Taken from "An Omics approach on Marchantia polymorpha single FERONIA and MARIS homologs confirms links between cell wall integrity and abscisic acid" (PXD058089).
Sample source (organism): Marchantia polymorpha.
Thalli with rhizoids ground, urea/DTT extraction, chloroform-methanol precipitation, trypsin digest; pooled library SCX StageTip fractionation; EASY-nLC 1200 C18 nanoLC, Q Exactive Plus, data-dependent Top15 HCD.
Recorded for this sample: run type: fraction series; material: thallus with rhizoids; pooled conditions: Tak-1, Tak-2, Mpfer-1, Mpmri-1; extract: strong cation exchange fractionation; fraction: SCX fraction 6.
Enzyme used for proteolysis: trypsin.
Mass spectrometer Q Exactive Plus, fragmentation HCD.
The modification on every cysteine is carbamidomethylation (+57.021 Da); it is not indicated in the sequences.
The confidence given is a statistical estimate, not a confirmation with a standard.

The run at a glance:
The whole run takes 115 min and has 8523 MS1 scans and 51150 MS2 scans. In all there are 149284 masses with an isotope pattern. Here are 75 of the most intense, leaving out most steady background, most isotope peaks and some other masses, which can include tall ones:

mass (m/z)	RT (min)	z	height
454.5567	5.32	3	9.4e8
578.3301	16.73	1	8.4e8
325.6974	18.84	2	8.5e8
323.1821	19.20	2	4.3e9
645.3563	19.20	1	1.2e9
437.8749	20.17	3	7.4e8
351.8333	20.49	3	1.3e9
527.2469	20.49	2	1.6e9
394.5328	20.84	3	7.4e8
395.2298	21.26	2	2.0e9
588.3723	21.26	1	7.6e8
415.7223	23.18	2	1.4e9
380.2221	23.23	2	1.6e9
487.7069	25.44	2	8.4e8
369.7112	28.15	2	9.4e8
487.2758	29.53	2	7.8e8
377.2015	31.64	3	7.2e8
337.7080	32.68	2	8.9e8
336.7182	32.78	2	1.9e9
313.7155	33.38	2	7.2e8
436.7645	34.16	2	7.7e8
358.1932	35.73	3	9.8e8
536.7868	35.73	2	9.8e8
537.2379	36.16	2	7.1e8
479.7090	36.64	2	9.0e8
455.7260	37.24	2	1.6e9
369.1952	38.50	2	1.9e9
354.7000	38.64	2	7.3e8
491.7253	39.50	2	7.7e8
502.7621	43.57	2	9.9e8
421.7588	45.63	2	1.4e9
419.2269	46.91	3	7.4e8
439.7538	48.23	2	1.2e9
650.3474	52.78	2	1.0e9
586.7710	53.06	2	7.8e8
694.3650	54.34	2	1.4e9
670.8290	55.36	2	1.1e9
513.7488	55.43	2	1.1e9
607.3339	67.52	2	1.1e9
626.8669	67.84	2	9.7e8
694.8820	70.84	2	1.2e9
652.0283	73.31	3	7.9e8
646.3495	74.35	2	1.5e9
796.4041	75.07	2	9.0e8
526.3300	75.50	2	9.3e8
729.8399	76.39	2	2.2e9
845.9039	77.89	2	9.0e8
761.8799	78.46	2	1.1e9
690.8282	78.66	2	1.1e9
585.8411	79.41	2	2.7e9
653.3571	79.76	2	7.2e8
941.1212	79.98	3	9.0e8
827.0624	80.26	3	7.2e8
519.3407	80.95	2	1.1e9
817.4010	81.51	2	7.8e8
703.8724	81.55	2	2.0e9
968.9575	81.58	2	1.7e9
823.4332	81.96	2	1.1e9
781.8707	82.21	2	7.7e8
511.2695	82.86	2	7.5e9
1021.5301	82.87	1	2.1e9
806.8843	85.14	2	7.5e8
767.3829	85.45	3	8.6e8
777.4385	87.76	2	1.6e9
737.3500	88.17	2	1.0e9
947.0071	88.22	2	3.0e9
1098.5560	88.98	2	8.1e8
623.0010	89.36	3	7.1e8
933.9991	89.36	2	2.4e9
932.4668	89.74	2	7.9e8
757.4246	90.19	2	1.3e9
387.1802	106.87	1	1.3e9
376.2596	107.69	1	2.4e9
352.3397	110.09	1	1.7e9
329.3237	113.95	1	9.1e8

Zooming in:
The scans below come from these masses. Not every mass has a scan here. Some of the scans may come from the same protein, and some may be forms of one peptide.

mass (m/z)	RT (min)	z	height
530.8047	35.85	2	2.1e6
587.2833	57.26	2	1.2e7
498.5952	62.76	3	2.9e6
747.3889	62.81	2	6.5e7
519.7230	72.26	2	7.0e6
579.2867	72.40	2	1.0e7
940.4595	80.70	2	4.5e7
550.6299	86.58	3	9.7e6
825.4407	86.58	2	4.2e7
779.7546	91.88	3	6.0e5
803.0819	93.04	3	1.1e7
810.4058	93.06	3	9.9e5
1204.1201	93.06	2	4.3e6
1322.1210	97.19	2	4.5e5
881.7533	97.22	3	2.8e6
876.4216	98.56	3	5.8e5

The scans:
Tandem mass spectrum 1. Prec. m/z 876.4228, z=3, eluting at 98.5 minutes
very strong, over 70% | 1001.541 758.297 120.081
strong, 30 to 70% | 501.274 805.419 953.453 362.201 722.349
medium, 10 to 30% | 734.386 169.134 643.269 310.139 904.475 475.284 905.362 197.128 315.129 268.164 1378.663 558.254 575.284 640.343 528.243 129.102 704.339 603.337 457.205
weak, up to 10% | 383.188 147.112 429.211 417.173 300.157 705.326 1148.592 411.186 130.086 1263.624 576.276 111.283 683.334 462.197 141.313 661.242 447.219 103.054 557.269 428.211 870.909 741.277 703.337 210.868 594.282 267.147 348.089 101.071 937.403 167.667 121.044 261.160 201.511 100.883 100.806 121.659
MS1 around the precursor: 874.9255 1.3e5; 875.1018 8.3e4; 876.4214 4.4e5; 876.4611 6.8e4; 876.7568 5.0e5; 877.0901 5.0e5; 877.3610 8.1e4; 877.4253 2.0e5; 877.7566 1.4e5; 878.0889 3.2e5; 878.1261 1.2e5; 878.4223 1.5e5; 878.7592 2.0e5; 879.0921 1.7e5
Marked peaks: a_1 (101.071), imm. F (120.081), y_1-H2O (129.102), y_1-NH3 (130.086), y_1 (147.112), internal PV-CO (169.134), internal PV (197.128), internal LF (261.160), internal PVA (268.164), internal ADL (300.157), internal PPD (310.139), b_3 (315.129), y_3 (362.201), b_4-NH3 (411.186), b_4 (428.211), internal ADLF (447.219), internal FPPD (457.205), y_4 (475.284), y_9++ (501.274), internal PPDFA (528.243), b_5-H2O (557.269), b_5-NH3 (558.254), b_5 (575.284), y_5 (603.337), internal PVAMQI (640.343), internal PPDFAD (643.269), internal PDFADD (661.242), b_6-H2O (704.339), b_6-NH3 (705.326), b_6 (722.349), y_6 (734.386), y_7 (805.419), y_17++ (953.453), y_9 (1001.541), y_11 (1263.624), y_12 (1378.663)
Proposed sequence: QADLFFPPDFADDFPVAMQISQK
Confidence in the match: 99%
From: Clathrin heavy chain (AXG93_2402s1260, A0A176VTJ1)

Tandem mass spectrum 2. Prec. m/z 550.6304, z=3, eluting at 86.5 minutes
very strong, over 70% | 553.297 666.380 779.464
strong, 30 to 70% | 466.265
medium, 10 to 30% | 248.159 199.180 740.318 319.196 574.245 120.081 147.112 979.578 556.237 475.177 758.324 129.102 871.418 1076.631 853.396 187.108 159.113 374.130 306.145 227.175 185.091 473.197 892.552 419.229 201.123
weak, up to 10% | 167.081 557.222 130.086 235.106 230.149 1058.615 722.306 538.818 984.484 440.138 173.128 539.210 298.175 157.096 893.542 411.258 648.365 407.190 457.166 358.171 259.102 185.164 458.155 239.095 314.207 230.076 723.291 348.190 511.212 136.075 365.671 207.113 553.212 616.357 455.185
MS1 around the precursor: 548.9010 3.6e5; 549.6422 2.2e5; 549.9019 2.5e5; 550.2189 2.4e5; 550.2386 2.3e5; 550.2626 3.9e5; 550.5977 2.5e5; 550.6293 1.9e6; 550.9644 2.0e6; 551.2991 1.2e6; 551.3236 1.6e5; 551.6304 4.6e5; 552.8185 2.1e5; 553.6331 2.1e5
Marked peaks: imm. F (120.081), y_1-H2O (129.102), y_1-NH3 (130.086), y_1 (147.112), internal PS-CO (157.096), a_2 (159.113), internal PS-H2O (167.081), internal SI-CO (173.128), internal PS (185.091), b_2 (187.108), internal IL-CO (199.180), internal SI (201.123), internal SF-CO (207.113), internal IL (227.175), internal ND (230.076), y_2-H2O (230.149), internal SF (235.106), y_2 (248.159), internal SGN (259.102), internal PSI (298.175), internal SFA (306.145), internal SIL (314.207), y_3 (319.196), internal ISF (348.190), b_4 (358.171), internal SGND (374.130), internal SFAT (407.190), internal PSIL (411.258), internal ISFA (419.229), b_5-H2O (455.185), y_4 (466.265), b_5 (473.197), y_10++ (538.818), y_5 (553.297), b_6-H2O (556.237), b_6-NH3 (557.222), b_6 (574.245), y_6-H2O (648.365), y_6 (666.380), b_8-H2O (740.318), b_8 (758.324), y_7 (779.464), b_9-H2O (853.396), b_9 (871.418), y_8 (892.552), y_9 (979.578), y_10-H2O (1058.615), y_10 (1076.631)
Proposed sequence: VSGNDTPSILISFATK
Confidence in the match: 99%
From: Clathrin heavy chain (AXG93_2402s1260, A0A176VTJ1)

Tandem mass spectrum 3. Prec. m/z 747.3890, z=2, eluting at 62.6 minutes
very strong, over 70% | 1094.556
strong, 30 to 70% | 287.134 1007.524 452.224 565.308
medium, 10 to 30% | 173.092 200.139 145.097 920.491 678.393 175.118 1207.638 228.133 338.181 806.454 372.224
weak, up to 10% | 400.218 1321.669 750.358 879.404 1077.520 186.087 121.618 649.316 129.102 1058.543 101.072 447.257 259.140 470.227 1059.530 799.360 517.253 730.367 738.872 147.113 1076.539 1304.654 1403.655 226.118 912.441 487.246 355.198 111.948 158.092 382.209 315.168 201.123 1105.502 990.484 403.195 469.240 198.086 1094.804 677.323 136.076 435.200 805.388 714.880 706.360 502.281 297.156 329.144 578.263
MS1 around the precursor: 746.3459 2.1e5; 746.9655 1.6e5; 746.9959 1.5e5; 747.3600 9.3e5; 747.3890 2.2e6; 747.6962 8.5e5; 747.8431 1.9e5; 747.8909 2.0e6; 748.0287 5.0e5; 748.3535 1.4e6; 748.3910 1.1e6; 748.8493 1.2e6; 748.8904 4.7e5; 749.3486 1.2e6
Marked peaks: imm. Q (101.072), imm. Y (136.076), a_2 (145.097), y_1-NH3 (158.092), b_2 (173.092), y_1 (175.118), internal AN (186.087), internal NL-CO (200.139), internal LS (201.123), internal NL (228.133), a_3 (259.140), b_3 (287.134), internal NLS-H2O (297.156), internal NLS (315.168), y_2 (338.181), a_4 (372.224), b_4-H2O (382.209), b_4 (400.218), y_3-NH3 (435.200), y_3 (452.224), b_5-H2O (469.240), b_5-NH3 (470.227), b_5 (487.246), y_4 (565.308), y_5 (678.393), precursor-NH3++ (738.872), b_8-NH3 (799.360), y_6 (806.454), b_9-NH3 (912.441), y_7 (920.491), y_8 (1007.524), y_9-H2O (1076.539), y_9-NH3 (1077.520), y_9 (1094.556), y_10 (1207.638), y_11-NH3 (1304.654)
Proposed sequence: TANLSSNQIINYR
Confidence in the match: 99%
From: Clathrin heavy chain (AXG93_2402s1260, A0A176VTJ1)

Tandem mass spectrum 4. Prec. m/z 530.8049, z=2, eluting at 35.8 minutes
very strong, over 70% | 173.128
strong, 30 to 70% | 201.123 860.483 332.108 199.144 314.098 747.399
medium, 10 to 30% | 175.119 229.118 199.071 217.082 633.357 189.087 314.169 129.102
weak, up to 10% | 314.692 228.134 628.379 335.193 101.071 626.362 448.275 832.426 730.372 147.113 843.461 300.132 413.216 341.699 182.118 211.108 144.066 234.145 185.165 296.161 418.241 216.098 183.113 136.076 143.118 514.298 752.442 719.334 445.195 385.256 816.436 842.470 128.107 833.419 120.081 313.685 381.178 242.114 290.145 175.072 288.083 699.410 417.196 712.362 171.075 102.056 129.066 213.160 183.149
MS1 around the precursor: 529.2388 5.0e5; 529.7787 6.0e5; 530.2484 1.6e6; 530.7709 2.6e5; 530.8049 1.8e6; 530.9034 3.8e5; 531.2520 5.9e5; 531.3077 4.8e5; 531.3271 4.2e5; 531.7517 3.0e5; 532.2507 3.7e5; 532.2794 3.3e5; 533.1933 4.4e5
Marked peaks: imm. Q (101.071), y_1-H2O (129.102), y_1 (147.113), internal TS-H2O (171.075), a_2 (173.128), b_2-H2O (183.113), internal VI-CO (185.165), internal TS (189.087), b_2 (201.123), internal VI (213.160), internal IN (228.134), y_2 (234.145), internal NGQ (300.132), y_3 (335.193), internal INGQ (413.216), y_4 (448.275), y_6 (633.357), y_7-NH3 (730.372), y_7 (747.399), y_8-H2O (842.470), y_8-NH3 (843.461), y_8 (860.483)
Proposed sequence: TVINGQLTSK
Confidence in the match: 99%
From: Clathrin heavy chain (AXG93_2402s1260, A0A176VTJ1)

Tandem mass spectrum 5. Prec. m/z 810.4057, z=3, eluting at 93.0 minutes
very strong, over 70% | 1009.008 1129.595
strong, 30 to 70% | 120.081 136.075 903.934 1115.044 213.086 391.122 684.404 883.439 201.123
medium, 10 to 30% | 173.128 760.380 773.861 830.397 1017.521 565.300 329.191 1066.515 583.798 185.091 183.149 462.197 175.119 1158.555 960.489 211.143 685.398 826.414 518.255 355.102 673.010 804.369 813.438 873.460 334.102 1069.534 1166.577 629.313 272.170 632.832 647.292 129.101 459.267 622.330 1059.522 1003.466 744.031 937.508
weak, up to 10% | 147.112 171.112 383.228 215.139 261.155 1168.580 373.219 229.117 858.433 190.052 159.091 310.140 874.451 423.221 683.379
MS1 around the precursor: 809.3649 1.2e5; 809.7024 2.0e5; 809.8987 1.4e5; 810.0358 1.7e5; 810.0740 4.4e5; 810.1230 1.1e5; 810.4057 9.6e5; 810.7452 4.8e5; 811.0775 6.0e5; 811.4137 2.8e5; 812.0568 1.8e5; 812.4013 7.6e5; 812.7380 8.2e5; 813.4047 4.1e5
Marked peaks: imm. F (120.081), imm. Y (136.075), internal AV (171.112), a_2 (173.128), y_1 (175.119), internal PI-CO (183.149), internal SP (185.091), b_2 (201.123), internal PI (211.143), internal PD (213.086), internal LT (215.139), internal PDP (310.140), internal PDPI (423.221), y_4 (459.267), y_11++ (583.798), y_5 (622.330), y_15++ (773.861), y_7 (826.414), y_16++ (830.397), y_8 (883.439), y_17++ (903.934), y_18++ (960.489), y_19++ (1009.008), y_20++ (1066.515), y_10 (1069.534), y_21++ (1115.044), y_22++ (1158.555), y_11 (1166.577)
Proposed sequence: ISPDPIFLTADAPSVGGFYAVNR plus a sodium ion in place of a proton (+21.982 Da), site not determined
Confidence in the match: 90%
From: Clathrin heavy chain (AXG93_2402s1260, A0A176VTJ1)

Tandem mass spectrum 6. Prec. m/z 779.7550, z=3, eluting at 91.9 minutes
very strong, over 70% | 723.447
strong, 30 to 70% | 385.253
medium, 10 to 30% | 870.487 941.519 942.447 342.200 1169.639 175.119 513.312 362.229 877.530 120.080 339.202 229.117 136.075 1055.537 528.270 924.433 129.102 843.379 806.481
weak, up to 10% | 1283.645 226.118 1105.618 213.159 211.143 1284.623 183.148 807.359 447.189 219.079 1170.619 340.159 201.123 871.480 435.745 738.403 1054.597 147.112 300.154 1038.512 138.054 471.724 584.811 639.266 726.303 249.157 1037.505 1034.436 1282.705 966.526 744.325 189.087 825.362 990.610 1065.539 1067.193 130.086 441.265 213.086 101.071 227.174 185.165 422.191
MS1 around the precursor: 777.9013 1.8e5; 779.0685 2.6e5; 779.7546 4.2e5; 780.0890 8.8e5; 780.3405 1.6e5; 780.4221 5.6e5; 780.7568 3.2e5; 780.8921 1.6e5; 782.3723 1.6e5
Marked peaks: imm. Q (101.071), y_1 (175.119), internal PL-CO (183.148), internal VI-CO (185.165), internal TS (189.087), internal ID-CO (201.123), internal PL (211.143), b_2-H2O (213.086), internal VI (213.159), internal AM(ox) (219.079), internal PQ (226.118), internal II (227.174), internal ID (229.117), internal DIA (300.154), internal PLQ (339.202), internal PQN (340.159), internal IID (342.200), y_6++ (362.229), y_3 (385.253), y_7++ (435.745), internal VIID (441.265), internal DIAM(ox) (447.189), y_4 (513.312), b_6-H2O (639.266), y_6 (723.447), b_7-H2O (726.303), y_7-CH4SO (806.481), b_8-H2O (825.362), b_8 (843.379), y_7 (870.487), b_9-H2O (924.433), y_8 (941.519), b_9 (942.447), y_9-CH4SO (990.610), b_10-NH3 (1038.512), y_9 (1054.597), b_10 (1055.537), y_10 (1169.639), y_11 (1282.705), b_12 (1283.645)
Proposed sequence: ETSPQNSVVIIDIAM(ox)PLQPLR
Confidence in the match: 99%
From: Clathrin heavy chain (AXG93_2402s1260, A0A176VTJ1)

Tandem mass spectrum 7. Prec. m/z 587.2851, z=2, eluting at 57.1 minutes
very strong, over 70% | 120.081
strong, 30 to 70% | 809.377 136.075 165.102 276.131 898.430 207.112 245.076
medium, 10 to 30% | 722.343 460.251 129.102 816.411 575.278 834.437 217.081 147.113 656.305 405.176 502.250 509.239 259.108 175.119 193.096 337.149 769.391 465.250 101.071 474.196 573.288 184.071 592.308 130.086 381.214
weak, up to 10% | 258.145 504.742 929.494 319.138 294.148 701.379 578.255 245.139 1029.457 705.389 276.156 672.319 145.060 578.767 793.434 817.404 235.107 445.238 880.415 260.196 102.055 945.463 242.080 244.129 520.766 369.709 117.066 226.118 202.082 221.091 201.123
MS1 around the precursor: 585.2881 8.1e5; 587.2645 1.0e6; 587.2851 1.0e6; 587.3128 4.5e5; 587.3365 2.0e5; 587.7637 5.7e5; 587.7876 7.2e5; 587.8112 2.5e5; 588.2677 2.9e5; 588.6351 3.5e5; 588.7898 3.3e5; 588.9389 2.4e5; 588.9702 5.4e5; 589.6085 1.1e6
Marked peaks: imm. Q (101.071), imm. E (102.055), imm. F (120.081), y_1-H2O (129.102), y_1-NH3 (130.086), y_1 (147.113), b_2-NH3 (259.108), b_2 (276.131), y_2 (294.148), b_3 (405.176), y_4-CH4SO (445.238), y_8-H2O++ (504.742), y_4 (509.239), precursor-NH3++ (578.767), y_5-CH4SO (592.308), y_5 (656.305), y_6-CH4SO (705.389), y_6 (769.391), y_7-CH4SO (834.437), b_7 (880.415), y_7 (898.430)
Proposed sequence: FQELFSQM(ox)K
Confidence in the match: 99%
From: Clathrin heavy chain (AXG93_2402s1260, A0A176VTJ1)

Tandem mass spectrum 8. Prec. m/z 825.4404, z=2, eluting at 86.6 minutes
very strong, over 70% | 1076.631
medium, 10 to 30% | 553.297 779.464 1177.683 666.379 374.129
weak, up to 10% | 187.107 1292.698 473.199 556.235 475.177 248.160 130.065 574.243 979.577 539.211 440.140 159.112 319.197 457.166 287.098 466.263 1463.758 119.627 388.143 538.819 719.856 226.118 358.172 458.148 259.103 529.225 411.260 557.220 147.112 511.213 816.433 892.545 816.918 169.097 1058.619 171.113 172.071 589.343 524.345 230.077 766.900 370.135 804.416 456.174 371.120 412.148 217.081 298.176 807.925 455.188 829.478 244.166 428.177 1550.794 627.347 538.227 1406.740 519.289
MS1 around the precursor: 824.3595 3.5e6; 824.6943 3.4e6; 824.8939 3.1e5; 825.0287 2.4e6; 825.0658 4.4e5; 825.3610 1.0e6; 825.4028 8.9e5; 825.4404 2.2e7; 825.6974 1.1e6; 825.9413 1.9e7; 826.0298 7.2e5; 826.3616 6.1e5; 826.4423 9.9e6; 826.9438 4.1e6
Same neutral mass as scan 2, at another charge and at about the same time. Recurring here: scan 2's y_4, y_5, y_6, y_7, y_8, y_9, y_10 and y_10++.
Marked peaks: y_1 (147.112), a_2 (159.112), b_2-H2O (169.097), internal GN (172.071), b_2 (187.107), internal DT (217.081), b_3-H2O (226.118), internal ND (230.077), y_2 (248.160), internal SGN (259.103), internal GND (287.098), internal PSI (298.176), y_3 (319.197), b_4 (358.172), internal SGND (374.129), internal GNDT (388.143), internal PSIL (411.260), internal NDTP (428.177), b_5-H2O (455.188), b_5-NH3 (456.174), y_4 (466.263), b_5 (473.199), internal PSILI (524.345), y_10++ (538.819), y_5 (553.297), b_6-H2O (556.235), b_6-NH3 (557.220), b_6 (574.243), y_11++ (589.343), y_6 (666.379), y_15-H2O++ (766.900), y_7 (779.464), precursor-H2O++ (816.433), precursor-NH3++ (816.918), y_8 (892.545), y_9 (979.577), y_10-H2O (1058.619), y_10 (1076.631), y_11 (1177.683), y_12 (1292.698), y_13 (1406.740), y_14 (1463.758), y_15 (1550.794)
Proposed sequence: VSGNDTPSILISFATK
Confidence in the match: 99%
From: Clathrin heavy chain (AXG93_2402s1260, A0A176VTJ1)

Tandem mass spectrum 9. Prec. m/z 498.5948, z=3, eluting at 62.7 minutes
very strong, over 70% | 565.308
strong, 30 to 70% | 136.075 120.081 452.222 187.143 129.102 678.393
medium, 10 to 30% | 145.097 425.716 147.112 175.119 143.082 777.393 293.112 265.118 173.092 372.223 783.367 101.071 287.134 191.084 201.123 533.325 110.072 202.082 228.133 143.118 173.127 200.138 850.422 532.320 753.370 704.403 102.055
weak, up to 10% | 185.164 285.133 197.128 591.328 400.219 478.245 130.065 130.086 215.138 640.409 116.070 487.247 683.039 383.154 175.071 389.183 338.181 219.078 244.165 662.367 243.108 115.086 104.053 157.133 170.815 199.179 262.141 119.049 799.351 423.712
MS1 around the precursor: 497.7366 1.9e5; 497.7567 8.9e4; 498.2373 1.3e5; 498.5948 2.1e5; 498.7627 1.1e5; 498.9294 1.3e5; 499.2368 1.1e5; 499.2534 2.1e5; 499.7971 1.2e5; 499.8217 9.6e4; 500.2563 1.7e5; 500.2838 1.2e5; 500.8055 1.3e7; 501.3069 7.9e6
Same neutral mass as scan 3, at another charge and at about the same time. The peaks in common include scan 3's b_3, b_4, b_5, y_1, y_2, y_3, y_4 and y_5.
Marked peaks: imm. Q (101.071), imm. Y (136.075), a_2 (145.097), b_2 (173.092), y_1 (175.119), b_3 (287.134), y_2 (338.181), a_4 (372.223), b_4 (400.219), y_3 (452.222), b_5 (487.247), y_4 (565.308), y_5 (678.393), b_8-NH3 (799.351)
Proposed sequence: TANLSSNQIINYR
Confidence in the match: 99%
From: Clathrin heavy chain (AXG93_2402s1260, A0A176VTJ1)

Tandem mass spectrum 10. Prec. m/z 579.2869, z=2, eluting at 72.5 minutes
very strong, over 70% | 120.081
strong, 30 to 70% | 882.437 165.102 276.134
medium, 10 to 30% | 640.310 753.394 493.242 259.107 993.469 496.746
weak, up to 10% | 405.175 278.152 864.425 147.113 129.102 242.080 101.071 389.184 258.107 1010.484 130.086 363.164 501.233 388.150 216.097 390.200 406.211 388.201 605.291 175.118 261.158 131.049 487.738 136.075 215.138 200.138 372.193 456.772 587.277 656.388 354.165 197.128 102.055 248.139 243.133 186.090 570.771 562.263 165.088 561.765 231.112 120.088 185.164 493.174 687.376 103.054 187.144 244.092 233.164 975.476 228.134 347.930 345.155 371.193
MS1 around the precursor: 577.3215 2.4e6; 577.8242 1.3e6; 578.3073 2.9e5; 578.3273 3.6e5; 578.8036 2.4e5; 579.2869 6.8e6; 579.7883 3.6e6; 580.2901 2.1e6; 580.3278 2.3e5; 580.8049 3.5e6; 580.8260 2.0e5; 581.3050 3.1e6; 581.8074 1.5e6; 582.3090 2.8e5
Against scan 7, this peptide measures about 16.00 Da lighter. The peaks in common include that scan's b_2, b_3 and y_1. Moved by the same mass: that scan's y_2 to 278.152, y_4 to 493.242, y_5 to 640.310, y_6 to 753.394, y_7 to 882.437.
Marked peaks: imm. Q (101.071), imm. E (102.055), imm. F (120.081), y_1-H2O (129.102), y_1-NH3 (130.086), y_1 (147.113), internal EL-CO (215.138), internal SQ (216.097), internal LF-CO (233.164), internal EL (243.133), a_2 (248.139), internal QE (258.107), b_2-NH3 (259.107), internal LF (261.158), b_2 (276.134), y_2 (278.152), internal FSQ-H2O (345.155), internal FSQ (363.164), internal QEL (371.193), internal ELF-H2O (372.193), b_3-NH3 (388.150), y_3-H2O (388.201), y_3-NH3 (389.184), internal ELF (390.200), b_3 (405.175), y_3 (406.211), y_4 (493.242), y_8-H2O++ (496.746), b_4-NH3 (501.233), precursor-NH3++ (570.771), y_5 (640.310), y_6 (753.394), y_7-H2O (864.425), y_7 (882.437)
Proposed sequence: FQELFSQMK
Confidence in the match: 99%
From: Clathrin heavy chain (AXG93_2402s1260, A0A176VTJ1)

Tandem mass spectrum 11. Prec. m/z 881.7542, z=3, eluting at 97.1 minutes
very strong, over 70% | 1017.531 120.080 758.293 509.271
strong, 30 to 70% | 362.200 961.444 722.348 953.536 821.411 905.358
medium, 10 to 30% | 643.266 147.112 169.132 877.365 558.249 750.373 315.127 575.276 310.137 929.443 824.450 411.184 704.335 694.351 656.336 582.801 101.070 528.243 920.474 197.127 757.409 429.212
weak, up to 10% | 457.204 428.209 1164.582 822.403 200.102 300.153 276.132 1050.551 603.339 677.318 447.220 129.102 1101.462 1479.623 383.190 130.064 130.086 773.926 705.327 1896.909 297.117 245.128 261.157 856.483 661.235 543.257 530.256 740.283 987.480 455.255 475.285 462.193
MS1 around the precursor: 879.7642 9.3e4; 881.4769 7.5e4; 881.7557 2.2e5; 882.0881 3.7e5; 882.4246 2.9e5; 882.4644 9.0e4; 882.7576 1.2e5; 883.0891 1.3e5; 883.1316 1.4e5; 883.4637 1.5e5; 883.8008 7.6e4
Compared with scan 1, this peptide measures about 15.99 Da heavier. Shared peaks include scan 1's b_3, b_4, b_5, b_6, y_1, y_3, y_4 and y_5. Moved by the same mass, divided by the ion's charge: that scan's y_6 to 750.373, y_7 to 821.411, y_9 to 1017.531, y_9++ to 509.271, y_17++ to 961.444.
Marked peaks: a_1 (101.070), imm. F (120.080), y_1-H2O (129.102), y_1-NH3 (130.086), y_1 (147.112), internal PV-CO (169.132), internal PV (197.127), b_2 (200.102), internal FP (245.128), internal LF (261.157), b_3-H2O (297.117), internal ADL (300.153), internal PPD (310.137), b_3 (315.127), y_3 (362.200), b_4-NH3 (411.184), b_4 (428.209), internal ADLF (447.220), internal FPPD (457.204), y_4 (475.285), y_9++ (509.271), internal PPDFA (528.243), internal PVAM(ox)Q (543.257), b_5-NH3 (558.249), b_5 (575.276), y_10++ (582.801), y_5 (603.339), internal PPDFAD (643.266), internal PVAM(ox)QI (656.336), internal PDFADD (661.235), a_6 (694.351), b_6-H2O (704.335), b_6 (722.348), y_6 (750.373), y_7-CH4SO (757.409), y_7 (821.411), y_8-CH4SO (856.483), y_8 (920.474), y_17-CH4SO++ (929.443), y_9-CH4SO (953.536), y_17++ (961.444), y_9 (1017.531), y_10 (1164.582), b_13 (1479.623)
Proposed sequence: QADLFFPPDFADDFPVAM(ox)QISQK
Confidence in the match: 99%
From: Clathrin heavy chain (AXG93_2402s1260, A0A176VTJ1)

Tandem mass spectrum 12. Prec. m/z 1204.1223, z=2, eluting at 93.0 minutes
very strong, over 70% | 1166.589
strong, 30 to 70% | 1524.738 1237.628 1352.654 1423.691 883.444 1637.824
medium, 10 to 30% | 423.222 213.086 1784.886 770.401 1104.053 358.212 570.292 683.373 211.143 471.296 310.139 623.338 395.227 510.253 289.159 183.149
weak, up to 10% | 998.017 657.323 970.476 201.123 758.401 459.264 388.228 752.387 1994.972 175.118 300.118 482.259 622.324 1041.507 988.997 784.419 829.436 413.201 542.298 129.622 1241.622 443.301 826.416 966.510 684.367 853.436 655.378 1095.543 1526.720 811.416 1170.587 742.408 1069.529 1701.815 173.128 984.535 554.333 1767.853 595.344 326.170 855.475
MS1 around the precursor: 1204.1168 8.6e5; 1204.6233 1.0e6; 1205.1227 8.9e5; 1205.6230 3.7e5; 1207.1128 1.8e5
Against scan 5, this peptide measures about 21.97 Da lighter. The peaks in common include that scan's b_2, y_1, y_4, y_5, y_7, y_8, y_10 and y_11. Shifted by that mass, divided by the ion's charge: that scan's y_19++ to 998.017, y_21++ to 1104.053.
Marked peaks: a_2 (173.128), y_1 (175.118), internal PI-CO (183.149), b_2 (201.123), internal PI (211.143), internal PD (213.086), y_2 (289.159), internal SPD (300.118), internal PDP (310.139), internal DPI (326.170), internal PIF (358.212), y_3 (388.228), b_4 (413.201), internal PDPI (423.222), y_4 (459.264), internal PIFL (471.296), a_5 (482.259), b_5 (510.253), internal PDPIF (570.292), a_6 (595.344), y_5 (622.324), b_6 (623.338), internal PDPIFL (683.373), a_7 (742.408), b_7-H2O (752.387), b_7 (770.401), y_7 (826.416), y_8 (883.444), b_9 (984.535), y_19++ (998.017), y_10 (1069.529), y_21-NH3++ (1095.543), y_21++ (1104.053), y_11 (1166.589), b_11 (1170.587), y_12 (1237.628), b_12 (1241.622), y_13 (1352.654), y_14 (1423.691), y_15 (1524.738), y_16 (1637.824), y_17-NH3 (1767.853), y_17 (1784.886)
Proposed sequence: ISPDPIFLTADAPSVGGFYAVNR
Confidence in the match: 99%
From: Clathrin heavy chain (AXG93_2402s1260, A0A176VTJ1)

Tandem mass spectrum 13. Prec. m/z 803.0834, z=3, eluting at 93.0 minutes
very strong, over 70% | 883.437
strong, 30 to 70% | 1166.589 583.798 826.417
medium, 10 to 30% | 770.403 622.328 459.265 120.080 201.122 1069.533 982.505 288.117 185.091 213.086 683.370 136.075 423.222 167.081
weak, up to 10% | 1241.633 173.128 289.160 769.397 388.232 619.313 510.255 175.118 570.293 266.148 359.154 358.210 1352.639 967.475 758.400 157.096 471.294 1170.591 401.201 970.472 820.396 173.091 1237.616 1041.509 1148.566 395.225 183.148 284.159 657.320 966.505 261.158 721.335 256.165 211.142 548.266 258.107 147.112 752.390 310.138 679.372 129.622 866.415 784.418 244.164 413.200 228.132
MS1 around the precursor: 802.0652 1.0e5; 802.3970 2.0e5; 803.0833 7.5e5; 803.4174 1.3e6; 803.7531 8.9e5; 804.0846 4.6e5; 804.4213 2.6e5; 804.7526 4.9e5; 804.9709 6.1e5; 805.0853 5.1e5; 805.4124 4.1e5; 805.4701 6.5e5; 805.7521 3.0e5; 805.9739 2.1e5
The same neutral mass as scan 12, in a different charge state and at about the same time. The peaks in common include that scan's y_3, y_4, y_5, y_7, y_8, y_10, y_11 and y_12.
Marked peaks: imm. F (120.080), imm. Y (136.075), internal VG (157.096), internal SP-H2O (167.081), internal TA (173.091), a_2 (173.128), y_1 (175.118), internal PI-CO (183.148), internal SP (185.091), b_2 (201.122), internal PI (211.142), internal PD (213.086), internal ADA (258.107), internal IF (261.158), internal PSV-H2O (266.148), internal PSV (284.159), internal TAD (288.117), y_2 (289.160), internal PDP (310.138), internal PIF (358.210), internal TADA (359.154), y_3 (388.232), internal LTAD (401.201), b_4 (413.200), internal PDPI (423.222), y_4 (459.265), internal PIFL (471.294), b_5 (510.255), internal PDPIF (570.293), y_11++ (583.798), y_12++ (619.313), y_5 (622.328), internal PDPIFL (683.370), b_7-H2O (752.390), y_6 (769.397), b_7 (770.403), y_7 (826.417), y_8-NH3 (866.415), y_8 (883.437), y_9 (982.505), y_10 (1069.533), y_11 (1166.589), b_11 (1170.591), y_12 (1237.616), b_12 (1241.633)
Proposed sequence: ISPDPIFLTADAPSVGGFYAVNR
Confidence in the match: 99%
From: Clathrin heavy chain (AXG93_2402s1260, A0A176VTJ1)

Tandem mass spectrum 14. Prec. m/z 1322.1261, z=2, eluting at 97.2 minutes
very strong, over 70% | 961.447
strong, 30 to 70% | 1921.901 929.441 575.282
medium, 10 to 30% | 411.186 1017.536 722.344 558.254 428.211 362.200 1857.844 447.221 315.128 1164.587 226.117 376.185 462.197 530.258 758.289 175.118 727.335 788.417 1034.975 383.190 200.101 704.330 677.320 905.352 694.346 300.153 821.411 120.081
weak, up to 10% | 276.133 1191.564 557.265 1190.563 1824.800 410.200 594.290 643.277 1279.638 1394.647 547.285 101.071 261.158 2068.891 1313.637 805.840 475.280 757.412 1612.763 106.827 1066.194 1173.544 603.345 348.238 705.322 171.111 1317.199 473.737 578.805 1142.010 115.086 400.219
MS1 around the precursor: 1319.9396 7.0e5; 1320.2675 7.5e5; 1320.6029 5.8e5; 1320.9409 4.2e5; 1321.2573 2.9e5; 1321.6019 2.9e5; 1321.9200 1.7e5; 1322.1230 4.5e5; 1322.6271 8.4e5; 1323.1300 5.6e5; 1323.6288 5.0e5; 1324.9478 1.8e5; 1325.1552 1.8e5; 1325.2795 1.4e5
The same neutral mass as scan 11, at another charge and at about the same time. The peaks in common include that scan's b_6, y_3, y_4, y_5, y_7, y_9, y_10 and y_17++.
Marked peaks: a_1 (101.071), imm. F (120.081), internal VA (171.111), b_2 (200.101), internal LF (261.158), internal ADL (300.153), b_3 (315.128), y_3 (362.200), internal DLF (376.185), a_4 (400.219), b_4-H2O (410.200), b_4-NH3 (411.186), b_4 (428.211), internal ADLF (447.221), y_4 (475.280), a_5 (547.285), b_5-H2O (557.265), b_5-NH3 (558.254), b_5 (575.282), y_5 (603.345), a_6 (694.346), b_6-H2O (704.330), b_6-NH3 (705.322), b_6 (722.344), y_7-CH4SO (757.412), y_7 (821.411), y_17++ (961.447), y_9 (1017.536), y_18++ (1034.975), y_10 (1164.587), y_11 (1279.638), y_12 (1394.647), y_14 (1612.763), y_16 (1824.800), y_17 (1921.901)
Proposed sequence: QADLFFPPDFADDFPVAM(ox)QISQK
Confidence in the match: 99%
From: Clathrin heavy chain (AXG93_2402s1260, A0A176VTJ1)

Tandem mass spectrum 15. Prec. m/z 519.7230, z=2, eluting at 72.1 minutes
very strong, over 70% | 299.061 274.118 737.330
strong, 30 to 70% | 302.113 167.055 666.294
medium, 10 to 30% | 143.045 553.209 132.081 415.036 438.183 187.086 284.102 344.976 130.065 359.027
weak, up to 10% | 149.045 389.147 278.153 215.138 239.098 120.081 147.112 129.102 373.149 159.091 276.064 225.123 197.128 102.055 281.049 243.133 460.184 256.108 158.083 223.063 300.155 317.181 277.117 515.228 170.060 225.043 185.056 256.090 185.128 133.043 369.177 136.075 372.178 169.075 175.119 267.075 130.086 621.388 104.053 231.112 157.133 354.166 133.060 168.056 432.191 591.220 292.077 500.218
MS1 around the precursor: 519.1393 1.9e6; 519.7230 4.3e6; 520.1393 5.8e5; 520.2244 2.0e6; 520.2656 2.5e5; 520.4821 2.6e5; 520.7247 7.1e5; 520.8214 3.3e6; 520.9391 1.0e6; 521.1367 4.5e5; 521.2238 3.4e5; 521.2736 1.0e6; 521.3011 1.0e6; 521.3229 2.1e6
Marked peaks: imm. M (104.053), y_1-H2O (129.102), y_1-NH3 (130.086), imm. C(cam) (133.043), y_1 (147.112), internal AL-CO (157.133), imm. W (159.091), internal AL (185.128), a_2 (274.118), internal DC (276.064), y_2 (278.153), b_2-H2O (284.102), internal CM (292.077), internal ALD (300.155), b_2 (302.113), b_3 (373.149), internal LDC (389.147), y_3 (438.183), internal ALDC (460.184), y_4 (553.209), y_5 (666.294), y_6 (737.330)
Proposed sequence: DWALDCMK
Confidence in the match: 99%
From: Clathrin heavy chain (AXG93_2402s1260, A0A176VTJ1)

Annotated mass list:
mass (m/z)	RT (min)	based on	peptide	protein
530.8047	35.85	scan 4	TVINGQLTSK	Clathrin heavy chain (A0A176VTJ1)
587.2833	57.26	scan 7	FQELFSQM(ox)K	Clathrin heavy chain (A0A176VTJ1)
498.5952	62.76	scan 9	TANLSSNQIINYR	Clathrin heavy chain (A0A176VTJ1)
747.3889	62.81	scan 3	TANLSSNQIINYR	Clathrin heavy chain (A0A176VTJ1)
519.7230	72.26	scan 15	DWALDCMK	Clathrin heavy chain (A0A176VTJ1)
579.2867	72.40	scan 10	FQELFSQMK	Clathrin heavy chain (A0A176VTJ1)
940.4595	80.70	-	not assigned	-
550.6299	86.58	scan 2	VSGNDTPSILISFATK	Clathrin heavy chain (A0A176VTJ1)
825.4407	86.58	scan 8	VSGNDTPSILISFATK	Clathrin heavy chain (A0A176VTJ1)
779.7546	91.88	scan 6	ETSPQNSVVIIDIAM(ox)PLQPLR	Clathrin heavy chain (A0A176VTJ1)
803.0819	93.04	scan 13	ISPDPIFLTADAPSVGGFYAVNR	Clathrin heavy chain (A0A176VTJ1)
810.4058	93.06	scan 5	ISPDPIFLTADAPSVGGFYAVNR plus a sodium ion in place of a proton (+21.982 Da), site not determined	Clathrin heavy chain (A0A176VTJ1)
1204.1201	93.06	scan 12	ISPDPIFLTADAPSVGGFYAVNR	Clathrin heavy chain (A0A176VTJ1)
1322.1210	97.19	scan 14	QADLFFPPDFADDFPVAM(ox)QISQK	Clathrin heavy chain (A0A176VTJ1)
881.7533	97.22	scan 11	QADLFFPPDFADDFPVAM(ox)QISQK	Clathrin heavy chain (A0A176VTJ1)
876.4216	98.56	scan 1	QADLFFPPDFADDFPVAMQISQK	Clathrin heavy chain (A0A176VTJ1)

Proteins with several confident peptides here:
- Scans 1, 2, 3, 4, 5, 6, 7, 8, 9, 10, 11, 12, 13, 14 and 15: 8 peptides of Clathrin heavy chain (AXG93_2402s1260, A0A176VTJ1). These scans cover residues 43-63, 151-163, 216-241, 260-282, 311-333, 381-389 and 675-682 of its 1702 residues.